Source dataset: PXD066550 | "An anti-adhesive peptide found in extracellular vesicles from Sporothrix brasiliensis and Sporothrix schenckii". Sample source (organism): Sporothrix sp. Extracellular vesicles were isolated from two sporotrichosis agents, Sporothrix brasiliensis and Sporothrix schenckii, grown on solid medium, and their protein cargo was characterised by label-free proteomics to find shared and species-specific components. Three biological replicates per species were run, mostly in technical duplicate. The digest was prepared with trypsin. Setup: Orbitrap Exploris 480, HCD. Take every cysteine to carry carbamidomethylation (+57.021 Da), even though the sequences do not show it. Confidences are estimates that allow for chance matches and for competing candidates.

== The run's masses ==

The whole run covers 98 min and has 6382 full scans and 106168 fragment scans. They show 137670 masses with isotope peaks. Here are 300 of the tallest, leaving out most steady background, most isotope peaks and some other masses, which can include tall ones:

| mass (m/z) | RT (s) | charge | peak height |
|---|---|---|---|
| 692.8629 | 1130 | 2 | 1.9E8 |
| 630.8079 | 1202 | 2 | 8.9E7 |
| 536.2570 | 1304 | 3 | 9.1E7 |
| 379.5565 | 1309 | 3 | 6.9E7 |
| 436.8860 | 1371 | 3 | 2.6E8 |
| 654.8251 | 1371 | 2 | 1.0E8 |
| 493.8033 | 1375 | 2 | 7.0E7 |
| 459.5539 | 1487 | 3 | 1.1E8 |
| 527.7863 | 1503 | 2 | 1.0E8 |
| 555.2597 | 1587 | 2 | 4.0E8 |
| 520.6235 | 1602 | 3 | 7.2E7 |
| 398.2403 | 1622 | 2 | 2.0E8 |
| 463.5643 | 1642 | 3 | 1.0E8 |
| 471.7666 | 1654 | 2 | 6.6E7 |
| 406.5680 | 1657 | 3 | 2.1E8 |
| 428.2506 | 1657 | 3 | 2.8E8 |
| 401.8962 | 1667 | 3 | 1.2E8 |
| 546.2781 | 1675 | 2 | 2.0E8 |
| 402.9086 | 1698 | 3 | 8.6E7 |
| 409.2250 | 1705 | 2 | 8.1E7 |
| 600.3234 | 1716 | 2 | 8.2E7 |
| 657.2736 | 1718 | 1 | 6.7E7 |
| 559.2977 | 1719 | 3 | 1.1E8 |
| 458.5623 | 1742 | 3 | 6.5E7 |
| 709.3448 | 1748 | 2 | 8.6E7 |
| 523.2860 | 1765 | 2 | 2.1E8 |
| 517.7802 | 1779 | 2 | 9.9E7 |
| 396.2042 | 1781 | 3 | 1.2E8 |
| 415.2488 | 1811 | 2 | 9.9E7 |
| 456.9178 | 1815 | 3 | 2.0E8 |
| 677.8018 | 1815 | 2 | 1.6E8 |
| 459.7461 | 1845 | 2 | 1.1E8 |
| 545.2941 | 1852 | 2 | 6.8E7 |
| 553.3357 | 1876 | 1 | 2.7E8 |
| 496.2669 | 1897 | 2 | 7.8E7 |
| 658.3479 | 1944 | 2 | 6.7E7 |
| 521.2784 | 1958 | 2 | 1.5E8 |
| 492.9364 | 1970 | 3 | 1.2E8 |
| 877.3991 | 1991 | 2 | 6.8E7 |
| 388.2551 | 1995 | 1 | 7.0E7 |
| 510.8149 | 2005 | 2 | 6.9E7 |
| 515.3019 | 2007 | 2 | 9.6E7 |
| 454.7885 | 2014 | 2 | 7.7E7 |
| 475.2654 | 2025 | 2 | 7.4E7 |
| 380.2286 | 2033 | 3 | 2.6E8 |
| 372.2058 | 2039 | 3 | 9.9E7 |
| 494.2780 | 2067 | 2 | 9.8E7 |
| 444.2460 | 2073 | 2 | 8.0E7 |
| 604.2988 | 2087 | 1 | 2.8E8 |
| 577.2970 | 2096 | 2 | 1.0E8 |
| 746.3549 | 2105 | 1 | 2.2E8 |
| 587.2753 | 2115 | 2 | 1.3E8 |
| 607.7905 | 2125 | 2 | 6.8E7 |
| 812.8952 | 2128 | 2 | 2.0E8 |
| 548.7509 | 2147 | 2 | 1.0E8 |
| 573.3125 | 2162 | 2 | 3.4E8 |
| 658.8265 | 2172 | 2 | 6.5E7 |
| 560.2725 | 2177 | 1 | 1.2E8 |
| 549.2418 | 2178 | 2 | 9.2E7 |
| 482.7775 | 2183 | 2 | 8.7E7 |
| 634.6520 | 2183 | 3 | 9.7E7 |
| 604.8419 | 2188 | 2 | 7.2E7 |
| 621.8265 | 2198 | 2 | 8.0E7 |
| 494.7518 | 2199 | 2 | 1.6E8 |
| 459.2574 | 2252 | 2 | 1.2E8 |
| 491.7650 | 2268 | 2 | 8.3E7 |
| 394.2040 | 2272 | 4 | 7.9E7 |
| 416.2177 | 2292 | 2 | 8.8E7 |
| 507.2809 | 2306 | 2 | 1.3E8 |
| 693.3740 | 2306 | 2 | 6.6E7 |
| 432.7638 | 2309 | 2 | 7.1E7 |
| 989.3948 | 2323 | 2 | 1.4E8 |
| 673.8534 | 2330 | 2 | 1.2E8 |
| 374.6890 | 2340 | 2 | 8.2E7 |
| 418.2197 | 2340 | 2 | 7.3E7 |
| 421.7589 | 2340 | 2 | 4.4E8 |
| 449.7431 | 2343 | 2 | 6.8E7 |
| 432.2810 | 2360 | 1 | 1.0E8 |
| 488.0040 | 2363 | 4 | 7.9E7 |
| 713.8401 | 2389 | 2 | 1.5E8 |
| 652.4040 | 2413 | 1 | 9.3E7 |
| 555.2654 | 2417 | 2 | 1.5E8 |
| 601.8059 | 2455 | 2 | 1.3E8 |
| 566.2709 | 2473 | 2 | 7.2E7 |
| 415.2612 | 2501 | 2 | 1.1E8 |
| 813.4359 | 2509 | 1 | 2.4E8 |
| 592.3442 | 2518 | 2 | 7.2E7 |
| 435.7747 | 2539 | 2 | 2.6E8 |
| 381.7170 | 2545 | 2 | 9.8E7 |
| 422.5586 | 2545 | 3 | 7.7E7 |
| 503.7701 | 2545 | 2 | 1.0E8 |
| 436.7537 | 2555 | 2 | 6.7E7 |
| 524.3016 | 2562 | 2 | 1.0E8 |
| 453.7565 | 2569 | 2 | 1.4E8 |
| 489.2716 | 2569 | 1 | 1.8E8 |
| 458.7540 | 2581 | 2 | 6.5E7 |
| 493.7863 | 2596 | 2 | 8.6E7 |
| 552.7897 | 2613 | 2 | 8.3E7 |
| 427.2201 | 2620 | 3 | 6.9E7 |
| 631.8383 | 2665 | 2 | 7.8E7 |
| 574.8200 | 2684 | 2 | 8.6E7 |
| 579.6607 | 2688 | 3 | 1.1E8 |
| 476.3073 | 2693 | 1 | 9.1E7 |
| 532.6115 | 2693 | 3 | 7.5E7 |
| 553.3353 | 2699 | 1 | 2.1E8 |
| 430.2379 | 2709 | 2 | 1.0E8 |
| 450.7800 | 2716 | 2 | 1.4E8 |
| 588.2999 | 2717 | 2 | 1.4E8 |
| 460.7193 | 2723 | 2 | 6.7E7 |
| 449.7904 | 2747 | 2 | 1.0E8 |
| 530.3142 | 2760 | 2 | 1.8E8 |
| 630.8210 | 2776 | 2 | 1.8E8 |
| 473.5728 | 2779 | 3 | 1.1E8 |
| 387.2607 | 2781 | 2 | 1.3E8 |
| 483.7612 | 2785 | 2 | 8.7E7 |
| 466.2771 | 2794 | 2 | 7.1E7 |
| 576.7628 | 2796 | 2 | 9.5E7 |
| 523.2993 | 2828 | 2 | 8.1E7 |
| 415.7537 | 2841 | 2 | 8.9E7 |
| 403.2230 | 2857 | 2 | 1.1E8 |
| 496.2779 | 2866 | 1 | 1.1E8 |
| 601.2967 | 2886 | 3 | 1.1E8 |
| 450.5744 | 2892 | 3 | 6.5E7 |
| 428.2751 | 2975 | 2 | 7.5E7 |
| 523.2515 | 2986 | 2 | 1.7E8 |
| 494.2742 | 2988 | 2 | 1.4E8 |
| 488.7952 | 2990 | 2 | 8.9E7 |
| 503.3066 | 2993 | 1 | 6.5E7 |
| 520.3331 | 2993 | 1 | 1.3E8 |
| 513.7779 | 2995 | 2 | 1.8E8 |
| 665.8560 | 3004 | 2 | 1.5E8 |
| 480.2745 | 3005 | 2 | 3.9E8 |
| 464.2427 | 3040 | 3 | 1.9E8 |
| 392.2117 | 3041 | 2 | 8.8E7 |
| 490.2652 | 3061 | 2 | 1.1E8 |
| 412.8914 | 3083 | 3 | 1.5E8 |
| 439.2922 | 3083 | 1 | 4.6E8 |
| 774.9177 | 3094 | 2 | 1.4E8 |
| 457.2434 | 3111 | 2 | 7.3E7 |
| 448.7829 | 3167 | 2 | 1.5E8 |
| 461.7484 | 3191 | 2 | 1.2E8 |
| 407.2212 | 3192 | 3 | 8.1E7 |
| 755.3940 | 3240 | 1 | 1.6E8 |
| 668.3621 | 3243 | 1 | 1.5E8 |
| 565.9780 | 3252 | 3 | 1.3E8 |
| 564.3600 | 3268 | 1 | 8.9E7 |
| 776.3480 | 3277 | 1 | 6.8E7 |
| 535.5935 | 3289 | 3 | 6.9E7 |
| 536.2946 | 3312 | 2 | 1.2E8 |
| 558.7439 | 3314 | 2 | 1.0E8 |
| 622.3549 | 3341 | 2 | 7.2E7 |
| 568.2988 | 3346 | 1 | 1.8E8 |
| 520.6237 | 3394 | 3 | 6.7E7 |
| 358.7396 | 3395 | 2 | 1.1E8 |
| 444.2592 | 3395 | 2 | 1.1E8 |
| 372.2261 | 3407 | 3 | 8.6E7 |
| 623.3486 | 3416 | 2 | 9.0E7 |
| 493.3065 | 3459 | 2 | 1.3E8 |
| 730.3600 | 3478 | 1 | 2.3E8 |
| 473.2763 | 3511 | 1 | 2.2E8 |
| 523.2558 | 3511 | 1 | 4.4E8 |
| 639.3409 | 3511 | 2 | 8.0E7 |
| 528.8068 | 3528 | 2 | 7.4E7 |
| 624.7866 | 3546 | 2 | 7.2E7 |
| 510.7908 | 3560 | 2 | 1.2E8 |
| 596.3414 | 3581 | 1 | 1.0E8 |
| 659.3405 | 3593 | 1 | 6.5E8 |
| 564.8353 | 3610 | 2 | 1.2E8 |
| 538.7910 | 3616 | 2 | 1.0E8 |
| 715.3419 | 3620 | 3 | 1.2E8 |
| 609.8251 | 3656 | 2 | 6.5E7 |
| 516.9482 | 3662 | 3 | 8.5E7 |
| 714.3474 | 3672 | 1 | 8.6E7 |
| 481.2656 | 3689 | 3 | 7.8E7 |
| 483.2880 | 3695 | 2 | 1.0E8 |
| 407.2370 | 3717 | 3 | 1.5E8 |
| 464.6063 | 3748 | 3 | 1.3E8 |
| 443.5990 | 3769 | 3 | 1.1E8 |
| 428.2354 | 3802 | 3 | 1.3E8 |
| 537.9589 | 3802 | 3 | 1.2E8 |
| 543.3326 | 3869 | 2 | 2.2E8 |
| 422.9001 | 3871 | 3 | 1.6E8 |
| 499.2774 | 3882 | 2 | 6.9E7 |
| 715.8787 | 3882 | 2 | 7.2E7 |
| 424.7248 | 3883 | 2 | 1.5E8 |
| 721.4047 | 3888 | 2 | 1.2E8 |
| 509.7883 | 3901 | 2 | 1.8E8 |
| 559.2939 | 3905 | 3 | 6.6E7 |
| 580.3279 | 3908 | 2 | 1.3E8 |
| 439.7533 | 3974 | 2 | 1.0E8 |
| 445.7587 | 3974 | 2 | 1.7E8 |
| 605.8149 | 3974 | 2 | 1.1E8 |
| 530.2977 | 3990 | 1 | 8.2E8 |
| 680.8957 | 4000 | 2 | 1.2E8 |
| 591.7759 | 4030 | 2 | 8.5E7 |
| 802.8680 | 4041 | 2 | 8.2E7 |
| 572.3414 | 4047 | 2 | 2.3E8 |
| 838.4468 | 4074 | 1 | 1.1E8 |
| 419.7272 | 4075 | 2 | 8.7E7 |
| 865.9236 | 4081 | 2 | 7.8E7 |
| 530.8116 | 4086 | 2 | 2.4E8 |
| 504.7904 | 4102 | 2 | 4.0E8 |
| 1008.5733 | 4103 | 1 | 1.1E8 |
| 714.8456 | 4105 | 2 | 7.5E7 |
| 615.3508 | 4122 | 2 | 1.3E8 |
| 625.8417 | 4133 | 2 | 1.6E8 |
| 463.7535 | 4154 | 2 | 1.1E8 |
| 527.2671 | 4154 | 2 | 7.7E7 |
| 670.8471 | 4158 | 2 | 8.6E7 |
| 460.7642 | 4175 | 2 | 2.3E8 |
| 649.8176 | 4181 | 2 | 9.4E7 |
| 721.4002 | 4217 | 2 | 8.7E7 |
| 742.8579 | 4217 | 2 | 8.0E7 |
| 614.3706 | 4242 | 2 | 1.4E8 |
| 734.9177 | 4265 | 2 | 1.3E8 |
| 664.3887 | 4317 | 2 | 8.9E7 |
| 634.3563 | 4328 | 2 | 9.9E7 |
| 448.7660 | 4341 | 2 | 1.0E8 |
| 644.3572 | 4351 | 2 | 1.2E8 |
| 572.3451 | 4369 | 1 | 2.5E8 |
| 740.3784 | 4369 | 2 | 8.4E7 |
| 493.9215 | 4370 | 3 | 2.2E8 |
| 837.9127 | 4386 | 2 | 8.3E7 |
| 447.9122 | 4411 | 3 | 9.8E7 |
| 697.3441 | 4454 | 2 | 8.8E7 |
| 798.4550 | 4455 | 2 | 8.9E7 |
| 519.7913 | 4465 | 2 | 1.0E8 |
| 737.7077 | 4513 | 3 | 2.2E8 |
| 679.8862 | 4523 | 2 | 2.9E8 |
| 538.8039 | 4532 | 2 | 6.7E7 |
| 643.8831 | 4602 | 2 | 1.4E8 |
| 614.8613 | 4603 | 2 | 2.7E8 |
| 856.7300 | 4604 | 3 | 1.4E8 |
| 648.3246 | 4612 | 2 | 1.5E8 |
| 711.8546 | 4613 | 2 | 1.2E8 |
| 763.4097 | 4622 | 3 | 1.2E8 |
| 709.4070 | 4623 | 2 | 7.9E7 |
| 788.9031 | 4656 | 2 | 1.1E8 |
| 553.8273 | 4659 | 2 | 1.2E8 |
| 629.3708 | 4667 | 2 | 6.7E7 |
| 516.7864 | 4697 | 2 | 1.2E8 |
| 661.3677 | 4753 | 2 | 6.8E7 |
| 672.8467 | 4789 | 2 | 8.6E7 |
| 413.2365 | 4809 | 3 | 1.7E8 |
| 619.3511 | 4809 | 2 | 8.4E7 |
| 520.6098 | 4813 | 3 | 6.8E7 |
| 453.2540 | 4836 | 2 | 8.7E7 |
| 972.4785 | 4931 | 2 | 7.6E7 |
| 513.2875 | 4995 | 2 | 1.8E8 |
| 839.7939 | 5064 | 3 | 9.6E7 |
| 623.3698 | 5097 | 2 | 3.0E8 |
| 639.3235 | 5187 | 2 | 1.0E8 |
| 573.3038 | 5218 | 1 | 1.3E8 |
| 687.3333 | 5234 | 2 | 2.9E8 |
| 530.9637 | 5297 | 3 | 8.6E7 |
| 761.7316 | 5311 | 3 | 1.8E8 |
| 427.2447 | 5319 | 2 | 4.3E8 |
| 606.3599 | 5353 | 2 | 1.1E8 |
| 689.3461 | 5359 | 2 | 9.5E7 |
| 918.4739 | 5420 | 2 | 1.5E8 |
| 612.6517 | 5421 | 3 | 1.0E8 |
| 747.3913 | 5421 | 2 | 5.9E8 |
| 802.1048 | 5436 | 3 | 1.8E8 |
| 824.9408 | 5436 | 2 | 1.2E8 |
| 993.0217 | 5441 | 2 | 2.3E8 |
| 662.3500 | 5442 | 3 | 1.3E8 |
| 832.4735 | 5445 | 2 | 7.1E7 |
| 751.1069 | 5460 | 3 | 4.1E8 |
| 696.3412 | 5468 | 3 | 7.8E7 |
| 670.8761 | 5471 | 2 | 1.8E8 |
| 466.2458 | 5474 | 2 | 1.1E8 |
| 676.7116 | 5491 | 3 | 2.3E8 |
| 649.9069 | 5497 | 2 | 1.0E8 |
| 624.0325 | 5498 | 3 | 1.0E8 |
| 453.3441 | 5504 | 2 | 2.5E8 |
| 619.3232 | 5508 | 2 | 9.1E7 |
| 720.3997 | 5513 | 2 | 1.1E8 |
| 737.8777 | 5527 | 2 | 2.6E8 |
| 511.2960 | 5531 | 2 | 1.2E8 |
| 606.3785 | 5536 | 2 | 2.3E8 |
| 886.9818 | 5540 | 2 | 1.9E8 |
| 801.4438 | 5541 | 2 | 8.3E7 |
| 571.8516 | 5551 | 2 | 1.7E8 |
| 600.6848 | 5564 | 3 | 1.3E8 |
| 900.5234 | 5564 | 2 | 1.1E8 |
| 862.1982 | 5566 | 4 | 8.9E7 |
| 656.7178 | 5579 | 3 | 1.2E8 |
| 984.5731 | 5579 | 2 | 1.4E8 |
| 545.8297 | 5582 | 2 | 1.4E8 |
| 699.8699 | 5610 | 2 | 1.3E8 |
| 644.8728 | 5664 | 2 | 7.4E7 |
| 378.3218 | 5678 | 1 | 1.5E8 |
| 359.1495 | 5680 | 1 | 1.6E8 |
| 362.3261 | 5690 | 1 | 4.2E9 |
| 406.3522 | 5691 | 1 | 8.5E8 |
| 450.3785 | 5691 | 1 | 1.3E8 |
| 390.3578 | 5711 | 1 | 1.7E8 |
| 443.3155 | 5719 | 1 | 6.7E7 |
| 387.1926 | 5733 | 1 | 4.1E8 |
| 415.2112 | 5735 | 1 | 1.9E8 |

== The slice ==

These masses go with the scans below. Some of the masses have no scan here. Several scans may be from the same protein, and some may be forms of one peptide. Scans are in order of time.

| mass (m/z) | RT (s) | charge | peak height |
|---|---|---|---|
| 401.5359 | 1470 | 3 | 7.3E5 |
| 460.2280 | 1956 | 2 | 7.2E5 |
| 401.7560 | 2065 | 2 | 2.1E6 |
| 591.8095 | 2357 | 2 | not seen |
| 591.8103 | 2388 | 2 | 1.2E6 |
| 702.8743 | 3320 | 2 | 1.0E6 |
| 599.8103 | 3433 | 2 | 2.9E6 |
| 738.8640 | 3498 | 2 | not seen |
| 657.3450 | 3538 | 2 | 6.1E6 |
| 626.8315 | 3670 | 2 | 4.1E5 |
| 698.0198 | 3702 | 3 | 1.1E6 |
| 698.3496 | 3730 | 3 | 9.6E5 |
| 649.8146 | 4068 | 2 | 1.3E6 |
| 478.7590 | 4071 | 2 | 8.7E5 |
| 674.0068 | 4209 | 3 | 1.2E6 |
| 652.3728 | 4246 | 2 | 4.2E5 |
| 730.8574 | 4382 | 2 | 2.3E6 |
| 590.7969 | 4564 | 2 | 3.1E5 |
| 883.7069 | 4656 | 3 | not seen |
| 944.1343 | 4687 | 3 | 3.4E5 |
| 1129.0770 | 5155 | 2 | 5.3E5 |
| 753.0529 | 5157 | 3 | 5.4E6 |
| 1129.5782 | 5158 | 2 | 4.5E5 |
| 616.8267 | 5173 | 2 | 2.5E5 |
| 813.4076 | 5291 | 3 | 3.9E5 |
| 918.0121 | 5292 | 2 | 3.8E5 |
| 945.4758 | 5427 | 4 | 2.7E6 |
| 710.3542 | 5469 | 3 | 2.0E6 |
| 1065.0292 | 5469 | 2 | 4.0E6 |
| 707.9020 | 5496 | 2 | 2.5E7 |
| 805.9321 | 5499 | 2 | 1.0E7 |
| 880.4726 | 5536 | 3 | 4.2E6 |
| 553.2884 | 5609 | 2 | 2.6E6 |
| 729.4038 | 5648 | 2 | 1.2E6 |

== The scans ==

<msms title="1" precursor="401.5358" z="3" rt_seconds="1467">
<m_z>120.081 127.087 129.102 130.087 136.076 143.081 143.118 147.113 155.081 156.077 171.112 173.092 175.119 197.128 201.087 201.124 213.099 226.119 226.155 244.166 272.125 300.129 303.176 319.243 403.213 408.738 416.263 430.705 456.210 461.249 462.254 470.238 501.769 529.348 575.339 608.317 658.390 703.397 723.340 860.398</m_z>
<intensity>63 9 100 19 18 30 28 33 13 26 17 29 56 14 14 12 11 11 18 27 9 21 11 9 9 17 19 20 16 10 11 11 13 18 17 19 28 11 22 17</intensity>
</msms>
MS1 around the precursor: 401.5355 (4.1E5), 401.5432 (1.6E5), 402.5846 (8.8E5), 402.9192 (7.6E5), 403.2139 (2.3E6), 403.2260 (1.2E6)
Fragment annotation:
imm F 120.08
y1 175.12
b2-H2O 197.13
y7++ 430.71
y4 461.25
b4-H2O 462.25
y5 608.32
y6 723.34
y7 860.40
Proposed sequence: LTQHDFSQAR (near certain)

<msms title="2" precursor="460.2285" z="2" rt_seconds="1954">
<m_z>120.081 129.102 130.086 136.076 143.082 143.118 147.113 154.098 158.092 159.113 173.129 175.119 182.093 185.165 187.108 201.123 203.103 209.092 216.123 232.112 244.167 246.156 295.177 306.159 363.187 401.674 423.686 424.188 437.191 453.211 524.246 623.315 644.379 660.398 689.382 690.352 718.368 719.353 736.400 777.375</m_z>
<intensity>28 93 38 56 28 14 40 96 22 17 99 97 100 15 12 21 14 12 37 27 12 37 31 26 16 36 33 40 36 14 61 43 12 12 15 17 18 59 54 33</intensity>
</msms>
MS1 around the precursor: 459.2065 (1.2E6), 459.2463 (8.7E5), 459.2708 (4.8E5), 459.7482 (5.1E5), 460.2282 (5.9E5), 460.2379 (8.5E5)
Fragment annotation:
b1 143.08
y1-NH3 158.09
y1 175.12
y6 690.35
y7 777.38
Proposed sequence: [Carbamyl]-VSELTGDR (toss-up); else AASSGGPGTSK (long shot)

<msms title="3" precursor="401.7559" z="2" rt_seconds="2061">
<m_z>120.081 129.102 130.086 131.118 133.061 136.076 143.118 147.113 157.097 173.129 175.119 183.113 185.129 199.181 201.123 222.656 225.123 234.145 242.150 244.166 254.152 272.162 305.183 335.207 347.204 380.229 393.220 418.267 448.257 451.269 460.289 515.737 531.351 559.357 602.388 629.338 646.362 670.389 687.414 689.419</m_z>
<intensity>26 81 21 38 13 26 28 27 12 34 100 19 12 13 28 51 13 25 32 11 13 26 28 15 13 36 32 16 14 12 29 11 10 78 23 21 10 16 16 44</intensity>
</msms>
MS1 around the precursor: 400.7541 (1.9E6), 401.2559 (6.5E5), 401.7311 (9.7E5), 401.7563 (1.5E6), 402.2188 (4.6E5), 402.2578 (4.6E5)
Fragment annotation:
y1-H2O 129.10
y1-NH3 130.09
y1 147.11
a2 173.13
b2-H2O 183.11
b2 201.12
y2 234.15
a3 244.17
b3-H2O 254.15
b3 272.16
y3 305.18
y4 418.27
y5 531.35
y6 602.39
y7 689.42
Proposed sequence: LSALIASK (near certain)

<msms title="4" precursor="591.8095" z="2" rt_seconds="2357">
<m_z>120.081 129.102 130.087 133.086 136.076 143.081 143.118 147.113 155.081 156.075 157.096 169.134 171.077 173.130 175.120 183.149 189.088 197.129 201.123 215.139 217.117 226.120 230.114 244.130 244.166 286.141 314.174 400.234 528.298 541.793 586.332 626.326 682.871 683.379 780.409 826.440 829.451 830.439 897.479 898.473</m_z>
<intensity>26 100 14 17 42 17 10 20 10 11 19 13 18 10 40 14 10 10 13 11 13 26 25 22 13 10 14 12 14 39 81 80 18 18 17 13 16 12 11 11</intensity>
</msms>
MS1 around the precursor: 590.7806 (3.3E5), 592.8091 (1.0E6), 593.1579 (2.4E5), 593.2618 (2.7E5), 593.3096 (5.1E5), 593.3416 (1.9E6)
Fragment annotation:
a2 129.10
b2 157.10
y1 175.12
b3 286.14
y3 400.23
y5 626.33
y7 826.44
y8 897.48
Proposed sequence: GVEASIPEPQR (near certain)

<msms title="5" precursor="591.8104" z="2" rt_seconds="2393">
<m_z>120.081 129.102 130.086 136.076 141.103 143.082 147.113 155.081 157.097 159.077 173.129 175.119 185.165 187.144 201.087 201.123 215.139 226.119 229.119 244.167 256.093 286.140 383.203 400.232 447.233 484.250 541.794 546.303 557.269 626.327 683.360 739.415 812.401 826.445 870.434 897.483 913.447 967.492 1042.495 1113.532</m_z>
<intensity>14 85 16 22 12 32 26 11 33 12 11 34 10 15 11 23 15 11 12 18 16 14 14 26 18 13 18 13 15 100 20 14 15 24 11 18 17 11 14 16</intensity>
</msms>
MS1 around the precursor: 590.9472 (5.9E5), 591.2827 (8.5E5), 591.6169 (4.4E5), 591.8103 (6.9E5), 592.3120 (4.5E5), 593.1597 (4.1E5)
The same precursor as scan 4. Shared peaks include scan 4's b2, b3, y1, y3, y5, y7 and y8.
Fragment annotation:
a2 129.10
b2 157.10
int(AS) 159.08
int(SI-CO) 173.13
y1 175.12
int(EA) 201.09
int(SI) 201.12
int(PQ) 226.12
int(VE) 229.12
b3 286.14
y3-NH3 383.20
y3 400.23
y5 626.33
y6 739.42
y7 826.45
y8 897.48
Proposed sequence: GVEASIPEPQR (near certain)

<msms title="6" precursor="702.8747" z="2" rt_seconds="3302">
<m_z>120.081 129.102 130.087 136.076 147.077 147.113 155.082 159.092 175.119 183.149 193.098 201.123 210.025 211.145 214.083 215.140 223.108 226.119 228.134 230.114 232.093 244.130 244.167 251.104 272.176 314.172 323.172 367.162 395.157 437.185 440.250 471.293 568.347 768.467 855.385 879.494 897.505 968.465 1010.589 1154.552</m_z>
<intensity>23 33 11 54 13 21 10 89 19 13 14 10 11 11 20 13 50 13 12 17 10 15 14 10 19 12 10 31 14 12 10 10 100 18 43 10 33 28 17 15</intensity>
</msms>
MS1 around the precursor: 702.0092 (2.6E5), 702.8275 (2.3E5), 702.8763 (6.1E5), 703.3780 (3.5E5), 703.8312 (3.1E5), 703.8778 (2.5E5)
Fragment annotation:
y1-H2O 129.10
y1-NH3 130.09
imm Y 136.08
a2 147.08
y1 147.11
b3-H2O 214.08
b3 232.09
int(PPQ) 323.17
a4 367.16
b4 395.16
y8-H2O++ 440.25
y4 471.29
y5 568.35
y7 768.47
y8-H2O 879.49
y8 897.51
y9 1010.59
Proposed sequence: SSGYIESLPPQVK (near certain)

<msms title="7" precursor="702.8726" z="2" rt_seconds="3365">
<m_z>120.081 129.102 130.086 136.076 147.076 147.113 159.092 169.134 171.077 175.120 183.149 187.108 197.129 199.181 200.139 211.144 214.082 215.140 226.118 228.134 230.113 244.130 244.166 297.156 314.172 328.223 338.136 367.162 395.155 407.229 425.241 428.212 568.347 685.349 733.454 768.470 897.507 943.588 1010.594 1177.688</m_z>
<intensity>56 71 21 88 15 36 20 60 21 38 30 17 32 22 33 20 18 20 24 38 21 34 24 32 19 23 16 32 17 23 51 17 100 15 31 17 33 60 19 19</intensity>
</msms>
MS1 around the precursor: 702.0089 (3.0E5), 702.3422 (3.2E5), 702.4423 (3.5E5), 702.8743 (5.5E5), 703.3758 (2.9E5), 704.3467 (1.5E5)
The same precursor as scan 6. Shared peaks include that scan's b4, y1, y5, y7, y8 and y9.
Fragment annotation:
y1-H2O 129.10
y1-NH3 130.09
imm Y 136.08
a2 147.08
y1 147.11
b3-H2O 214.08
a4 367.16
b4 395.16
y5 568.35
y7 768.47
y8 897.51
y9 1010.59
Proposed sequence: SSGYIESLPPQVK (very likely)

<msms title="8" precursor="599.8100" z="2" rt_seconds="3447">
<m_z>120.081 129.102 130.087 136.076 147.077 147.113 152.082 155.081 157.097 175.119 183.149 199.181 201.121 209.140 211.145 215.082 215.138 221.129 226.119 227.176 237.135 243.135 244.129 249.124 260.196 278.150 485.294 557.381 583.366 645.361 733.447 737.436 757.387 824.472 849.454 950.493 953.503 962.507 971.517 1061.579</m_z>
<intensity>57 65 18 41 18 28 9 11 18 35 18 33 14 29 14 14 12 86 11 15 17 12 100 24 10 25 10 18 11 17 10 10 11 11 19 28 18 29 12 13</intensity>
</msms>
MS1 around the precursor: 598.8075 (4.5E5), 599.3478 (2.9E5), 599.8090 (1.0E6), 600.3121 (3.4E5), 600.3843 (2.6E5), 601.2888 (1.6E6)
Fragment annotation:
imm F 120.08
y1-H2O 129.10
y1-NH3 130.09
y1 147.11
a2 221.13
b2 249.12
y2 260.20
y6 645.36
y8 849.45
y9 950.49
Proposed sequence: TFTGFGAQEIK (very likely)

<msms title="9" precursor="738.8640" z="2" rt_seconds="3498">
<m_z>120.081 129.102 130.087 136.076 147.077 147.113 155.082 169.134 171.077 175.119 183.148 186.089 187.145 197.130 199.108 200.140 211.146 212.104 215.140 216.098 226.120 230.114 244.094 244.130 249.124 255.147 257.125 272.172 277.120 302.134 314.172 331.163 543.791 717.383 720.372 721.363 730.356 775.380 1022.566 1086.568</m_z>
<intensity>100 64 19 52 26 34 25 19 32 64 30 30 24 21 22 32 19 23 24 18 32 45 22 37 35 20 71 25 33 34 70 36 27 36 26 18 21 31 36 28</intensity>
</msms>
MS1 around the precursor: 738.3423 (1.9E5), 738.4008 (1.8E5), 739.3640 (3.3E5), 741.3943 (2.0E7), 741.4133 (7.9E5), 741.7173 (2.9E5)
Fragment annotation:
imm F 120.08
y1 175.12
a2 249.12
y2-NH3 255.15
y2 272.17
b2 277.12
y9++ 543.79
p-NH3++ 730.36
y6 775.38
y9-CH4SO 1022.57
y9 1086.57
Proposed sequence: FENPTIM[Oxidation]DQLPR (very likely)

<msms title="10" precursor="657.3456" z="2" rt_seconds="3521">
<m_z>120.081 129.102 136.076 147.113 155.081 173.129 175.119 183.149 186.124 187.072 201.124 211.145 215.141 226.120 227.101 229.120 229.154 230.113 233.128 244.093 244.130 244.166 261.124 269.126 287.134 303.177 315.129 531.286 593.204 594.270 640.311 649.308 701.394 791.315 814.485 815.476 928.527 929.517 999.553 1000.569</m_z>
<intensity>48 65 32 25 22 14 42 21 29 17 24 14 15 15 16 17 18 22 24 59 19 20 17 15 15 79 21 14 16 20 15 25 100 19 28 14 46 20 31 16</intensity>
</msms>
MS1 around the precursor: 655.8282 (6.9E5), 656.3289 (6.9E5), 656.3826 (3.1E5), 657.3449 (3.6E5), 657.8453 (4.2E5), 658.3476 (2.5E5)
Fragment annotation:
y1 175.12
b2 187.07
int(LD-CO) 201.12
int(LD) 229.12
b3 244.09
a4 287.13
y2 303.18
b4 315.13
y4 531.29
y6 701.39
y7 814.49
y8 928.53
y9 999.55
Proposed sequence: ADGAANLGLLDQR (near certain)

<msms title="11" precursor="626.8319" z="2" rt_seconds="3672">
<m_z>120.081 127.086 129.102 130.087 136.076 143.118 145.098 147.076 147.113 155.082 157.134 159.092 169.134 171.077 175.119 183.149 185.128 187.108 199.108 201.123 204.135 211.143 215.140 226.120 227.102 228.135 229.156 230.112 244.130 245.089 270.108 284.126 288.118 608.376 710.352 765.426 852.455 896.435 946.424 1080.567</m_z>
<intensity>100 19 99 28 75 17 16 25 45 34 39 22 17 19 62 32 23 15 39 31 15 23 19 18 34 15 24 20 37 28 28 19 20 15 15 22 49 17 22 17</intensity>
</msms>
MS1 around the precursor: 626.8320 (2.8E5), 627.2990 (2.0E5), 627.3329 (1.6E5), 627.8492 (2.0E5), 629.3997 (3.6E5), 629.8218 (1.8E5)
Fragment annotation:
imm Y 136.08
a2 145.10
b2-H2O 155.08
y1 175.12
b3-H2O 270.11
b3 288.12
y6 765.43
y7 852.46
y9 1080.57
Proposed sequence: ATDLSYTNLVR (near certain)

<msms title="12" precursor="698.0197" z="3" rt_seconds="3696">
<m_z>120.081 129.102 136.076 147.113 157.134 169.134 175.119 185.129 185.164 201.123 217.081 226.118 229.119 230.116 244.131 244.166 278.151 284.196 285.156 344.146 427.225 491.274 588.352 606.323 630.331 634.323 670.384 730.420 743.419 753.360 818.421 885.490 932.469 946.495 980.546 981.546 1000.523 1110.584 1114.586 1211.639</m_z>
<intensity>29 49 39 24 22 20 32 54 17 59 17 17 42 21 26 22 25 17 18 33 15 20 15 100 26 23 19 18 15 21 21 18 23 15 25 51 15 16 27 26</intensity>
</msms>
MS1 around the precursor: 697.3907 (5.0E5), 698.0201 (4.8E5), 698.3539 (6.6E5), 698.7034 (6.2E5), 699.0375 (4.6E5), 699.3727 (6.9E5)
Fragment annotation:
y1 175.12
a2 201.12
b2 229.12
int(LGN) 285.16
b3 344.15
y7 630.33
y8 743.42
y15-NH3++ 753.36
y16++ 818.42
y10 885.49
y18++ 932.47
y11 1000.52
Proposed sequence: VEDIIQQEHDAALGNGGLGR (very likely)

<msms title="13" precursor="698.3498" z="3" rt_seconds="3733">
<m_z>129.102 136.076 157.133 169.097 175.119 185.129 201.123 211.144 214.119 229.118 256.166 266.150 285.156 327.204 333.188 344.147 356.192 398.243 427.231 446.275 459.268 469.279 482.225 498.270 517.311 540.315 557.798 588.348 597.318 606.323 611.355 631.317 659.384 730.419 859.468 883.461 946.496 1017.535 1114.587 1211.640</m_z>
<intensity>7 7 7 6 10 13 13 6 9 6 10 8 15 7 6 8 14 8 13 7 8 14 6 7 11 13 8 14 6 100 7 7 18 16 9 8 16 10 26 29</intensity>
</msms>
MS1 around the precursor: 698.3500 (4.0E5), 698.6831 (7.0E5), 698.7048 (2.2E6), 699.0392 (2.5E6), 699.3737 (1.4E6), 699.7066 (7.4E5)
Compared with scan 12, this peptide measures about 0.99 Da heavier. Shared peaks include scan 12's b2, b3 and y1. Moved by the same mass: scan 12's y7 to 631.32.
Fragment annotation:
y1 175.12
a2 201.12
b2 229.12
b3 344.15
y5 459.27
y7 631.32
Proposed sequence: VEDIIQQEHDAALGN[Deamidated]GGLGR (likely)

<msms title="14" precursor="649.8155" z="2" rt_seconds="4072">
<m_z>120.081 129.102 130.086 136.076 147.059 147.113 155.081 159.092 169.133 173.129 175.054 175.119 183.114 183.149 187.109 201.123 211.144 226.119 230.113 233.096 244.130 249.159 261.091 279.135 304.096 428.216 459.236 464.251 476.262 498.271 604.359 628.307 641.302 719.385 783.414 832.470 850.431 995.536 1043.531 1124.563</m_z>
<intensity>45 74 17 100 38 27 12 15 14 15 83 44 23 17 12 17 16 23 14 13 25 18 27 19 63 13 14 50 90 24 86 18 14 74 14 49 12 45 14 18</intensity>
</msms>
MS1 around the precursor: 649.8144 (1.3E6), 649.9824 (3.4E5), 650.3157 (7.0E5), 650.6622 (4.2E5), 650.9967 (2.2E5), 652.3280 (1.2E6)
Fragment annotation:
imm F 120.08
imm Y 136.08
a1 147.06
int(PG) 155.08
b1 175.05
y1 175.12
int(DK) 244.13
b2 304.10
y4-NH3 459.24
y4 476.26
y8++ 498.27
y5 604.36
p-NH3++ 641.30
y6 719.39
y7 832.47
y8 995.54
Proposed sequence: [Carbamyl]-MEYLDKPGFR (very likely)

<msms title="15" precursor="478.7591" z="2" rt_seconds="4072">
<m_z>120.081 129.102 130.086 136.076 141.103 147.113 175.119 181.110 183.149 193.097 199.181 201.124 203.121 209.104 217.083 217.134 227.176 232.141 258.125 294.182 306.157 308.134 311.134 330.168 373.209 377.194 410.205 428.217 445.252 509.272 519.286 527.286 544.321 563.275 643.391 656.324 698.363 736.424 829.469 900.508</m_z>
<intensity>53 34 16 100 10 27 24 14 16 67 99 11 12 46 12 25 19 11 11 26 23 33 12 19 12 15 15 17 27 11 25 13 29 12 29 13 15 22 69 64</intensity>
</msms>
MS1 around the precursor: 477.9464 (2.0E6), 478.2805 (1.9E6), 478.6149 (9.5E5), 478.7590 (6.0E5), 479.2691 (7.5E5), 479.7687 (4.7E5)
Fragment annotation:
imm F 120.08
y1-H2O 129.10
y1-NH3 130.09
imm Y 136.08
y1 147.11
a2 193.10
y2 294.18
int(SEL) 330.17
y6 736.42
Proposed sequence: GYSELLFK (very likely)
Further peaks fit a co-eluting peptide: LLPAHAWVVNVGR (3+), giving y1 175.12, b2 227.18, y2 232.14, y4 445.25, y5 544.32, y6 643.39, y7 829.47, y8 900.51

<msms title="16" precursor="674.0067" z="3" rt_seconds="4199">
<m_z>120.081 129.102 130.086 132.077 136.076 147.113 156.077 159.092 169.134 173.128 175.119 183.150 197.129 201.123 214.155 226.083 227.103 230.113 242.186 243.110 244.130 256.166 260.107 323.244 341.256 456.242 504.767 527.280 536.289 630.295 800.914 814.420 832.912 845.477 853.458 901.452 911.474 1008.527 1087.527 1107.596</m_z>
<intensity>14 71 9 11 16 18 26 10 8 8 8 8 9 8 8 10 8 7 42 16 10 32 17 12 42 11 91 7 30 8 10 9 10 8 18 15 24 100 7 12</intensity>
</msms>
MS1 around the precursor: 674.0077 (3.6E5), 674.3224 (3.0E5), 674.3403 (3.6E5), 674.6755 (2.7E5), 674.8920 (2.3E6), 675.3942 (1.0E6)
Fragment annotation:
y1-H2O 129.10
y1-NH3 130.09
y1 147.11
b2-NH3 226.08
y2-H2O 242.19
b2 243.11
y15-CH4SO++ 800.91
y15++ 832.91
Proposed sequence: NQISLAEM[Oxidation]ITDRDEGALK (toss-up)

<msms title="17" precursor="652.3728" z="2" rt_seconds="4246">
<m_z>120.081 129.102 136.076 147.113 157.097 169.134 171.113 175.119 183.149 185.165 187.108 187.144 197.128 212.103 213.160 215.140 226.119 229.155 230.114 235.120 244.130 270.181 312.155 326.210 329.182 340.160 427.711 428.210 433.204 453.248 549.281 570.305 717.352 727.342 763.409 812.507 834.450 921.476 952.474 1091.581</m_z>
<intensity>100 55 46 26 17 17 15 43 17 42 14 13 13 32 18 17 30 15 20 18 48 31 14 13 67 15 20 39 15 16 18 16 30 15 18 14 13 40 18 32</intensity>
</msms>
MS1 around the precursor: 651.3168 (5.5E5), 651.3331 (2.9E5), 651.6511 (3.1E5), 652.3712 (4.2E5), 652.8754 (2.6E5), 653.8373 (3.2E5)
Fragment annotation:
imm Y 136.08
y1 175.12
a2 185.17
b2 213.16
b3 270.18
int(GLSA) 329.18
y4 549.28
y6 763.41
y7 834.45
y8 921.48
y10 1091.58
Proposed sequence: LVGLSATLPNYR (near certain)

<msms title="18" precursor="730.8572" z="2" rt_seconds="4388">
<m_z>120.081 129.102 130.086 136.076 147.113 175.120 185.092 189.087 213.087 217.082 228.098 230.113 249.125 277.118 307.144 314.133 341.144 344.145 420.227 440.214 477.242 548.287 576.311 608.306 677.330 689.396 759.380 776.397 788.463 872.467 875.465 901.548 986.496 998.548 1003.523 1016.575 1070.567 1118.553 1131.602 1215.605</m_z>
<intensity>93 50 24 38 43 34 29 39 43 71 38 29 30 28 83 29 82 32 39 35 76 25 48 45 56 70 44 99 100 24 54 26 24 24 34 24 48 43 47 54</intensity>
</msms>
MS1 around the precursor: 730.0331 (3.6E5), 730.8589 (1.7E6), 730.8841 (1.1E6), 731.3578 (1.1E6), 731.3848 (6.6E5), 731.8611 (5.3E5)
Against scan 9, the neutral mass is about 16.01 Da lighter. The peaks in common include that scan's b2 and y1. Moved by the same mass: scan 9's y6 to 759.38, y9 to 1070.57.
Fragment annotation:
imm F 120.08
y1 175.12
a2 249.13
b2 277.12
y6 759.38
y7 872.47
y9 1070.57
Proposed sequence: FENPTIMDQLPR (likely); else IDDNESETPLTVK (long shot)

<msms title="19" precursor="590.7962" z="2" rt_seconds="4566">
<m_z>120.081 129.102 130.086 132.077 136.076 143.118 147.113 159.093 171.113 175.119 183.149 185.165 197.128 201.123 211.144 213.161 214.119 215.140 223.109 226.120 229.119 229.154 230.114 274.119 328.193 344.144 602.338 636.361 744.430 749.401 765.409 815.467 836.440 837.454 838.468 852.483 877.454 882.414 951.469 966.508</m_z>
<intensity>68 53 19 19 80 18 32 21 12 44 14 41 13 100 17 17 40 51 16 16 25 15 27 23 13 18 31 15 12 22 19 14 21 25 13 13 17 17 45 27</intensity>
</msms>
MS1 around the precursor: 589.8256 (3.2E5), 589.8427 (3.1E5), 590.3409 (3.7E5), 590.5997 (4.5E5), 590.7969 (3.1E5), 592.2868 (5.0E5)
Fragment annotation:
imm Y 136.08
imm W 159.09
y1 175.12
a2 201.12
b2 229.12
b3 344.14
y4 602.34
y5 765.41
y6 836.44
y7 951.47
Proposed sequence: DIDAYWLQR at M+1 (near certain)

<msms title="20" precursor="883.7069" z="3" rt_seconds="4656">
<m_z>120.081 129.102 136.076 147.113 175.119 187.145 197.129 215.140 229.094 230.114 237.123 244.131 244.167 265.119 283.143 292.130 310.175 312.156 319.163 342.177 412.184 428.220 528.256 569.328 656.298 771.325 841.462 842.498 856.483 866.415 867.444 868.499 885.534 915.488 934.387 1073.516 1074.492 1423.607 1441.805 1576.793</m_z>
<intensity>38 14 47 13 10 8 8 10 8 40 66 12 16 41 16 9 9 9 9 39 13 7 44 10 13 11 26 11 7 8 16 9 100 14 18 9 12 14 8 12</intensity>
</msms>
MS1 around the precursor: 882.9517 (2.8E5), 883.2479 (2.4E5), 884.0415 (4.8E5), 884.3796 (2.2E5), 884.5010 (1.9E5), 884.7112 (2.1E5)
Fragment annotation:
imm F 120.08
y1-H2O 129.10
imm Y 136.08
y1 147.11
a2 237.12
y2-H2O 244.13
b2 265.12
y3 319.16
b3 412.18
y6 656.30
y7 771.33
y8 934.39
y13 1423.61
Proposed sequence: TYFYQSESGYGGDFIYDHAEGDK (very likely)

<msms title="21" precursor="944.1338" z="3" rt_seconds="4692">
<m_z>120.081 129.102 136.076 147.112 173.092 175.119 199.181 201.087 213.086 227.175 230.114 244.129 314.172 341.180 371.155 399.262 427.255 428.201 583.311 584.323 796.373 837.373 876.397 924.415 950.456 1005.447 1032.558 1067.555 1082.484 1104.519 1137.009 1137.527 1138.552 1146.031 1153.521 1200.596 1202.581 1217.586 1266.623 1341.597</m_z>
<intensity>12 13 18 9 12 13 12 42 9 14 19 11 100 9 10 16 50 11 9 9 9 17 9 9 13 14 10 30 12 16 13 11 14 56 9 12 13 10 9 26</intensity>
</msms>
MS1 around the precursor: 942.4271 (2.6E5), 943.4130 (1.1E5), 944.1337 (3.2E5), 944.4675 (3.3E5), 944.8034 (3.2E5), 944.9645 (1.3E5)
Fragment annotation:
y1-H2O 129.10
y1 147.11
a2 173.09
int(II-CO) 199.18
b2 201.09
int(II) 227.18
int(TAG) 230.11
b3 314.17
int(PASD) 371.16
a4 399.26
b4 427.26
y16++ 796.37
y9 924.42
y11 1082.48
y23-H2O++ 1137.01
y23-NH3++ 1137.53
y23++ 1146.03
y12 1153.52
y24++ 1202.58
y14 1341.60
Proposed sequence: AEIIIPASDISEHISTAGTEASGTSNMK (very likely)

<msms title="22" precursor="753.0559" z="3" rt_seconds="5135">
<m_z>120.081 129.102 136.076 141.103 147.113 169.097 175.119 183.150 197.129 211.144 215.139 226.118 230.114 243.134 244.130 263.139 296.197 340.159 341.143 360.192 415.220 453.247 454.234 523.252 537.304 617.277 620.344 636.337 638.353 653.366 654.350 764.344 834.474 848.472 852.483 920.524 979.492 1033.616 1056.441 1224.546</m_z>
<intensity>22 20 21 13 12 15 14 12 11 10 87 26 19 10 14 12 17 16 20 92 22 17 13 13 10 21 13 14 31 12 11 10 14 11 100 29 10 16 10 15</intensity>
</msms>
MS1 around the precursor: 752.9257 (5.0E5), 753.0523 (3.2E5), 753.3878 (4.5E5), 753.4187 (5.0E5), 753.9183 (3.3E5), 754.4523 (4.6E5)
Fragment annotation:
imm F 120.08
y1-H2O 129.10
imm Y 136.08
y1 147.11
b2-NH3 169.10
int(GPA) 226.12
y5 617.28
y6 764.34
b9 920.52
y17-NH3++ 979.49
b10 1033.62
y8 1056.44
y10 1224.55
Proposed sequence: KGPAPLNLEIPAYEFPEDEK (very likely)

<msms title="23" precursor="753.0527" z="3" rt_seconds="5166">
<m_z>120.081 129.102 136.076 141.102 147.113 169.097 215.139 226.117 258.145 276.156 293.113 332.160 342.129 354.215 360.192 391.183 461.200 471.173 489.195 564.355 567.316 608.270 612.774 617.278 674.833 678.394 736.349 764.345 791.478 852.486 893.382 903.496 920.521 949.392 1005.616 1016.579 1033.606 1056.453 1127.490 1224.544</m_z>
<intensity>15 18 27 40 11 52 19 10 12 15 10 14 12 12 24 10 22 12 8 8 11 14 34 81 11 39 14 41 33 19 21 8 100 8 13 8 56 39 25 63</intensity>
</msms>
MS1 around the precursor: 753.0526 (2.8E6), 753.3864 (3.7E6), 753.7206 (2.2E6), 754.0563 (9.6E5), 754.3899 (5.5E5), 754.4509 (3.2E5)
The same precursor as scan 22. Shared peaks include scan 22's b9, b10, y1, y5, y6, y8 and y10.
Fragment annotation:
imm F 120.08
y1-H2O 129.10
imm Y 136.08
y1 147.11
b2-NH3 169.10
int(GPA) 226.12
y2-H2O 258.15
y2 276.16
int(YE) 293.11
int(PAY) 332.16
int(PED) 342.13
b4 354.22
y3 391.18
int(PAYE) 461.20
int(PEDE) 471.17
int(FPED) 489.20
b6 564.36
int(PLNLE) 567.32
int(PAYEF) 608.27
y10++ 612.77
y5 617.28
b7 678.39
y6 764.35
b8 791.48
y7 893.38
b9-NH3 903.50
b9 920.52
a10 1005.62
b10-NH3 1016.58
b10 1033.61
y8 1056.45
y9 1127.49
y10 1224.54
Proposed sequence: KGPAPLNLEIPAYEFPEDEK (near certain)

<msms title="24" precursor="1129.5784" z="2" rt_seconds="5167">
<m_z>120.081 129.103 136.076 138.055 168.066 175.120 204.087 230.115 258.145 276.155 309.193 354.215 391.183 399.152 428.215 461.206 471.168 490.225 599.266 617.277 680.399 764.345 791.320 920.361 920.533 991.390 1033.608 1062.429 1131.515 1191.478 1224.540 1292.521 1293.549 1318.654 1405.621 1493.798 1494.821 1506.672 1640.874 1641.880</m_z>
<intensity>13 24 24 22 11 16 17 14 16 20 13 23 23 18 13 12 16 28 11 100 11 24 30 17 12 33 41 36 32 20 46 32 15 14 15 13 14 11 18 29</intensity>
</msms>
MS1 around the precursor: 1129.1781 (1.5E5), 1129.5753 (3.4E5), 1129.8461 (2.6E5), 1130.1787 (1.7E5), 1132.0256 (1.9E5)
Fragment annotation:
imm F 120.08
y1-H2O 129.10
imm Y 136.08
y2-H2O 258.15
y2 276.16
b4 354.22
y3 391.18
int(PAYE) 461.21
y5-H2O 599.27
y5 617.28
int(PLNLEI) 680.40
y6 764.35
b10 1033.61
y10 1224.54
b14 1493.80
b15 1640.87
b15 isotope 1641.88
Proposed sequence: KGPAPLNLEIPAYEFPEDEK at M+1 (very likely)

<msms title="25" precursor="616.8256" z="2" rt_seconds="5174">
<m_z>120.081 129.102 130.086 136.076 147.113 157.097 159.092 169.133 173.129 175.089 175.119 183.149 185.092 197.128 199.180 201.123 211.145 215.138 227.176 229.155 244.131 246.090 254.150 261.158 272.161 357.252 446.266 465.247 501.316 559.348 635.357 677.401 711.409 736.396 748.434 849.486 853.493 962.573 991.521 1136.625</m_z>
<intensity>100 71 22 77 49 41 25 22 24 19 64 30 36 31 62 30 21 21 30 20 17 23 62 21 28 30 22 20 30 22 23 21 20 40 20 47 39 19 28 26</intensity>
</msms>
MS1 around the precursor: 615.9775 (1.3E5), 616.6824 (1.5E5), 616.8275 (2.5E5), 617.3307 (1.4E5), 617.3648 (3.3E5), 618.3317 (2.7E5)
Fragment annotation: none
Proposed sequence: unknown

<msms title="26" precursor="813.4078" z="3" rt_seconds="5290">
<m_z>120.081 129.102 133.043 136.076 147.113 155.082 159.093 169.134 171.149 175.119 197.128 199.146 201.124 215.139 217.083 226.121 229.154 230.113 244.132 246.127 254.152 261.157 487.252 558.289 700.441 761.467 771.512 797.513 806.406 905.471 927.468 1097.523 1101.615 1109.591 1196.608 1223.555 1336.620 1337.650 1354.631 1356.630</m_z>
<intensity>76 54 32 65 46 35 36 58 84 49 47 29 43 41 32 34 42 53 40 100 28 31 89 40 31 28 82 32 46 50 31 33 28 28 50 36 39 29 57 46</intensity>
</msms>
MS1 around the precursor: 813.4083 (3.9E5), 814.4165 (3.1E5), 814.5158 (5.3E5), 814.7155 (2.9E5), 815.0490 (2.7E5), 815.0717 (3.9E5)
Fragment annotation:
imm F 120.08
y1-H2O 129.10
y1 147.11
imm W 159.09
a2 171.15
b2 199.15
y4++ 244.13
y2 261.16
y4 487.25
y5 558.29
y7 806.41
y8 905.47
y10 1101.62
b10 1223.56
b11 1336.62
Proposed sequence: VVDEWNVHEDIPVVTFAPENK at M+1 (very likely)

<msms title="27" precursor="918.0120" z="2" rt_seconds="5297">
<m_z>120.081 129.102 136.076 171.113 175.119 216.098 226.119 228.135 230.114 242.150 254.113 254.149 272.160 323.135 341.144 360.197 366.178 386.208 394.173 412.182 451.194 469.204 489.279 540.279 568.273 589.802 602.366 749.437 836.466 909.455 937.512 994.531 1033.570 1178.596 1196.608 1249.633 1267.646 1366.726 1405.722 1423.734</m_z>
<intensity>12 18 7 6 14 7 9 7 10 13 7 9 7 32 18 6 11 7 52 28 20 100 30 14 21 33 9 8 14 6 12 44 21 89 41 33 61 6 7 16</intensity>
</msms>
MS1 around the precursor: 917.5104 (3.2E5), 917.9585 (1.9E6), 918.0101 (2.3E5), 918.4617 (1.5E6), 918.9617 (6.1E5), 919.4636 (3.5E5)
Fragment annotation:
imm F 120.08
y1-H2O 129.10
imm Y 136.08
b3 242.15
y9 1033.57
Proposed sequence: GALVEFALPLAADKYQK at M+1 (toss-up)

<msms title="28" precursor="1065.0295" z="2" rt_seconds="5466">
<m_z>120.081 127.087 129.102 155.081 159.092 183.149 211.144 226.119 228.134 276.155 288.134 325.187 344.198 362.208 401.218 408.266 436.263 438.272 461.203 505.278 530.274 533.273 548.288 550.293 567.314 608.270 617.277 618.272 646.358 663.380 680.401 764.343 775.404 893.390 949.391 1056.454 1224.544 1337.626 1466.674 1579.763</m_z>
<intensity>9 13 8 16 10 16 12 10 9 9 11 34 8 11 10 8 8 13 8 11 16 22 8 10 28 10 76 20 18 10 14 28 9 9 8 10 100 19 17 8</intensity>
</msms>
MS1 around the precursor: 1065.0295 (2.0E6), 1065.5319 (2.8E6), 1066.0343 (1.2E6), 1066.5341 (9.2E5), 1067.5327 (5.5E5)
Compared with scan 23, this peptide measures about 128.09 Da lighter. Recurring here: that scan's y2, y5, y6, y7, y8 and y10. Moved by the same mass: that scan's b4 to 226.12 (b3 here), b7 to 550.29 (b6 here), b8 to 663.38 (b7 here).
Fragment annotation:
imm F 120.08
a2 127.09
y1-H2O 129.10
b2 155.08
int(PL-CO) 183.15
int(PL) 211.14
b3 226.12
int(LN) 228.13
y2 276.16
int(PLN) 325.19
int(PLNL) 438.27
int(PAYE) 461.20
b6-NH3 533.27
b6 550.29
int(PLNLE) 567.31
int(PAYEF) 608.27
y5 617.28
b7-NH3 646.36
b7 663.38
int(PLNLEI) 680.40
y6 764.34
b8-NH3 775.40
y7 893.39
y8 1056.45
y10 1224.54
y11 1337.63
y12 1466.67
y13 1579.76
Proposed sequence: GPAPLNLEIPAYEFPEDEK (near certain)

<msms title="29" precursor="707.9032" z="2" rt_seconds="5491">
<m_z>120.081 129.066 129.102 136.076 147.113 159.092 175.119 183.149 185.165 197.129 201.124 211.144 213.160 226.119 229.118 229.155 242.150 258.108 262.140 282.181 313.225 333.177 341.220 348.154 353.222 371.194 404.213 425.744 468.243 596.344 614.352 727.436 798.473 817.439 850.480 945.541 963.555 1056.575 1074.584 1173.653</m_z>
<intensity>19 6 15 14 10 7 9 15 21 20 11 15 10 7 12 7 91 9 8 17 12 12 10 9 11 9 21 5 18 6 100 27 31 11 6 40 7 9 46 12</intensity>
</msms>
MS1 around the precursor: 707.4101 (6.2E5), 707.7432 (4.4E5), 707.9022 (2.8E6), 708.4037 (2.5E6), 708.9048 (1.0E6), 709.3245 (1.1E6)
Fragment annotation:
imm F 120.08
b2 129.07
y1-H2O 129.10
y1 147.11
int(LP-CO) 183.15
int(LV-CO) 185.17
int(VE-CO) 201.12
int(LP) 211.14
int(LV) 213.16
int(VE) 229.12
b3 242.15
int(AAD) 258.11
y2 262.14
int(ALP) 282.18
a4 313.23
y3 333.18
b4 341.22
int(EFA) 348.15
int(PLAA) 353.22
int(LAAD) 371.19
y4 404.21
int(PLAAD) 468.24
y6-H2O 596.34
y6 614.35
y7 727.44
y8 798.47
y9 945.54
y10-H2O 1056.58
y10 1074.58
y11 1173.65
Proposed sequence: GALVEFALPLAADK (near certain)

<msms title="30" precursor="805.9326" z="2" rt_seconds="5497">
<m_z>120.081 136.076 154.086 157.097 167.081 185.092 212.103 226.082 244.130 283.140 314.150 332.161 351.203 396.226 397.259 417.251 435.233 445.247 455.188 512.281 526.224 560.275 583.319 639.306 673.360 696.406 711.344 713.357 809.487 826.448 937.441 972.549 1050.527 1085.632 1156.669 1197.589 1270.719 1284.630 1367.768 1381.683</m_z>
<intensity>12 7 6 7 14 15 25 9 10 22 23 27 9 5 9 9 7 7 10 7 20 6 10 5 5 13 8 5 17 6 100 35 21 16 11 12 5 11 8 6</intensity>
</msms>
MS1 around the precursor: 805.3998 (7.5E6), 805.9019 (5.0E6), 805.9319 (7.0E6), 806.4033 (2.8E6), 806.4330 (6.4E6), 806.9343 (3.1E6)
Fragment annotation:
imm Y 136.08
b2-H2O 226.08
int(PNA) 283.14
int(PNAL) 396.23
y3 397.26
b4 455.19
y4 512.28
b5 526.22
y5 583.32
b6 639.31
y6 696.41
y7 809.49
y8 972.55
y9 1085.63
y10 1156.67
b11-NH3 1197.59
y11 1270.72
y12 1367.77
Proposed sequence: [Acetyl]-SNPNALYLLADHIK (near certain)
Further peaks fit a co-eluting peptide: LDPSFLPEFEYPR (2+), giving y3 435.23, b5 560.28, b6 673.36, y5 711.34, y7 937.44, y8 1050.53, y10 1284.63, y11 1381.68

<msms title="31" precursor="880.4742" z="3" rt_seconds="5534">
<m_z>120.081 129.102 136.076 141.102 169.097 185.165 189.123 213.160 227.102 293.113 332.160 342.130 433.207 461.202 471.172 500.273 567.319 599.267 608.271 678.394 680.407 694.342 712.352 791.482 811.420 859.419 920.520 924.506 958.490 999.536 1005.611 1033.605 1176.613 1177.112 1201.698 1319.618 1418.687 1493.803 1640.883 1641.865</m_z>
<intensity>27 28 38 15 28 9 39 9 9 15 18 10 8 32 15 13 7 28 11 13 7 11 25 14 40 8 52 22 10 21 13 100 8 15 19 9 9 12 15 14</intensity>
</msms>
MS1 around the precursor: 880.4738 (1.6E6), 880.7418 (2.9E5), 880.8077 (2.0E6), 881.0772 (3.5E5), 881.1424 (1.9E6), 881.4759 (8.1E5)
Relative to scan 22, the neutral mass is about 382.25 Da heavier. The peaks in common include that scan's b9 and b10. Shifted by that mass: that scan's y5 to 999.54 (y9 here).
Fragment annotation:
imm F 120.08
imm Y 136.08
b2-NH3 169.10
int(LV-CO) 185.17
y2 189.12
int(LV) 213.16
int(PE) 227.10
int(YE) 293.11
int(PAY) 332.16
int(PED) 342.13
int(PAYE) 461.20
int(PEDE) 471.17
y9++ 500.27
int(PLNLE) 567.32
int(PEDEK) 599.27
int(PAYEF) 608.27
b7 678.39
int(PEDEKL) 712.35
b8 791.48
b9 920.52
y9 999.54
a10 1005.61
b10 1033.61
b21++ 1176.61
b21++ isotope 1177.11
b12 1201.70
b14 1493.80
b15 1640.88
Proposed sequence: KGPAPLNLEIPAYEFPEDEKLVIG (very likely)

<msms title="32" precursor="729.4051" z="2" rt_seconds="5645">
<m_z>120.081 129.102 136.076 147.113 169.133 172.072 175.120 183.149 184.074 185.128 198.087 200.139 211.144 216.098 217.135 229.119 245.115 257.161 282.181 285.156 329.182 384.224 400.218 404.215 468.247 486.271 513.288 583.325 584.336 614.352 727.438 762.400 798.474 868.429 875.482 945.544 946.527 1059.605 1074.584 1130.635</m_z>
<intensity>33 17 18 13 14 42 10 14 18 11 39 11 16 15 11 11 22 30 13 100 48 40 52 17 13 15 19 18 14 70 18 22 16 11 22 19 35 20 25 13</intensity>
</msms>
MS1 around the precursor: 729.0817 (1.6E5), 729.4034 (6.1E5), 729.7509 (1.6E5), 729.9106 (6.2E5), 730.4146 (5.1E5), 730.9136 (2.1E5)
Compared with scan 29, the neutral mass is about 43.00 Da heavier. Shared peaks include that scan's y1, y4, y6, y7, y8, y9 and y10. Shifted by that mass: that scan's b2 to 172.07, b3 to 285.16, b4 to 384.22.
Fragment annotation:
imm F 120.08
y1-H2O 129.10
y1 147.11
b2 172.07
int(LP-CO) 183.15
int(AL) 185.13
int(LP) 211.14
int(VE) 229.12
y2-NH3 245.12
a3 257.16
int(ALP) 282.18
b3 285.16
b4 384.22
y4 404.22
int(PLAAD) 468.25
y6 614.35
y7 727.44
y8 798.47
y9 945.54
y10 1074.58
Proposed sequence: [Carbamyl]-GALVEFALPLAADK (very likely)

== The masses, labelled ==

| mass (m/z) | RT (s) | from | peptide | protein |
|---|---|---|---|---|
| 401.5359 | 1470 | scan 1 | LTQHDFSQAR | SRP40 |
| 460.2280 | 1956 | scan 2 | [Carbamyl]-VSELTGDR (only a guess) | brr2, if the peptide is right |
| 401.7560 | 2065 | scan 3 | LSALIASK | Alpha-1,4 glucan phosphorylase (A0ABP0B8B1) |
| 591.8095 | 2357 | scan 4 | GVEASIPEPQR | a variant or close relative of Alpha-1,4 glucan phosphorylase (A0ABP0B8B1) |
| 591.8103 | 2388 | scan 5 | GVEASIPEPQR | a variant or close relative of Alpha-1,4 glucan phosphorylase (A0ABP0B8B1) |
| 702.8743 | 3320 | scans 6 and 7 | SSGYIESLPPQVK | NAP1 |
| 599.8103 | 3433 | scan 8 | TFTGFGAQEIK | Alpha-1,4 glucan phosphorylase (A0ABP0B8B1) |
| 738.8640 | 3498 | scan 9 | FENPTIM[Oxidation]DQLPR | Mannitol 2-dehydrogenase (A0ABP0BHN1) |
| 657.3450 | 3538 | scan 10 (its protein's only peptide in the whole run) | ADGAANLGLLDQR | Carboxylic ester hydrolase (A0ABP0DPH9) (rests on one peptide) |
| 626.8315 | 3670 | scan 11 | ATDLSYTNLVR | brr2 |
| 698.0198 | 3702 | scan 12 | VEDIIQQEHDAALGNGGLGR | Alpha-1,4 glucan phosphorylase (A0ABP0B8B1) |
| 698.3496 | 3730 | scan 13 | VEDIIQQEHDAALGN[Deamidated]GGLGR (uncertain) | Alpha-1,4 glucan phosphorylase (A0ABP0B8B1), if the peptide is right |
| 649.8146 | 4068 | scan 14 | [Carbamyl]-MEYLDKPGFR | NAP1 |
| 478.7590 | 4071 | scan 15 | GYSELLFK | vid27 |
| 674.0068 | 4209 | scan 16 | NQISLAEM[Oxidation]ITDRDEGALK (uncertain) | NAP1, if the peptide is right |
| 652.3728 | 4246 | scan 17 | LVGLSATLPNYR | brr2 |
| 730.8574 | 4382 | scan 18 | FENPTIMDQLPR (uncertain) | Mannitol 2-dehydrogenase (A0ABP0BHN1), if the peptide is right |
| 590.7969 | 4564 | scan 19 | DIDAYWLQR at M+1 | brr2 |
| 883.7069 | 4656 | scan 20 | TYFYQSESGYGGDFIYDHAEGDK | a variant or close relative of NAP1 |
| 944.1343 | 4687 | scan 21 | AEIIIPASDISEHISTAGTEASGTSNMK | Alpha-1,4 glucan phosphorylase (A0ABP0B8B1) |
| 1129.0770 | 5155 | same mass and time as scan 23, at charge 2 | KGPAPLNLEIPAYEFPEDEK | RIP1 |
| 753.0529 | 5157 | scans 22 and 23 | KGPAPLNLEIPAYEFPEDEK | RIP1 |
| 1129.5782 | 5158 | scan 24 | KGPAPLNLEIPAYEFPEDEK at M+1 | RIP1 |
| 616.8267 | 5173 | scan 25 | no label | - |
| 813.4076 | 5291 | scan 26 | VVDEWNVHEDIPVVTFAPENK at M+1 | vid27 |
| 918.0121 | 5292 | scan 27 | GALVEFALPLAADKYQK at M+1 (only a guess) | NHP2, if the peptide is right |
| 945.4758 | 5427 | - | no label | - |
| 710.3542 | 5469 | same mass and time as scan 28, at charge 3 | GPAPLNLEIPAYEFPEDEK | RIP1 |
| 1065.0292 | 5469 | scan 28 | GPAPLNLEIPAYEFPEDEK | RIP1 |
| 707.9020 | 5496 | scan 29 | GALVEFALPLAADK | NHP2 |
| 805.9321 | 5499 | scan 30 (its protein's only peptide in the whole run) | [Acetyl]-SNPNALYLLADHIK | t-SNARE coiled-coil homology domain-containing protein (A0ABP0B5J4) (rests on one peptide) |
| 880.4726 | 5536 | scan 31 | KGPAPLNLEIPAYEFPEDEKLVIG | RIP1 |
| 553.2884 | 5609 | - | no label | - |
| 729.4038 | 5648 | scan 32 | [Carbamyl]-GALVEFALPLAADK | NHP2 |

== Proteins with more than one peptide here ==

- Scans 3, 4, 5, 8, 12 and 21: 5 peptides of Alpha-1,4 glucan phosphorylase (GPH1_1, A0ABP0B8B1, Sporothrix eucalyptigena) or of its close relatives. Scan 13 may belong here too.
- Scans 6, 7, 14 and 20: 3 peptides of Histone chaperone (NAP1, A0ABP0AYG1, Sporothrix eucalyptigena) or of its close relatives. Scan 16 may belong here too.
- Scans 11, 17 and 19: 3 peptides of Pre-mRNA-splicing helicase BRR2 (brr2, A0ABP0BUA8, Sporothrix eucalyptigena). These scans cover residues 324-332, 678-688 and 726-737 of its 2273 residues. Scan 2 may belong here too.
- Scans 15 and 26: 2 peptides of Vacuolar import and degradation protein 27 (vid27, A0ABP0B4X6, Sporothrix eucalyptigena). These scans cover residues 38-45 and 536-556 of its 840 residues.
- Scans 22, 23, 24, 28 and 31: 3 peptides of Cytochrome b-c1 complex subunit Rieske, mitochondrial (RIP1, A0ABP0DIS2, Sporothrix epigloea). These scans cover residues 224-247 of its 247 residues.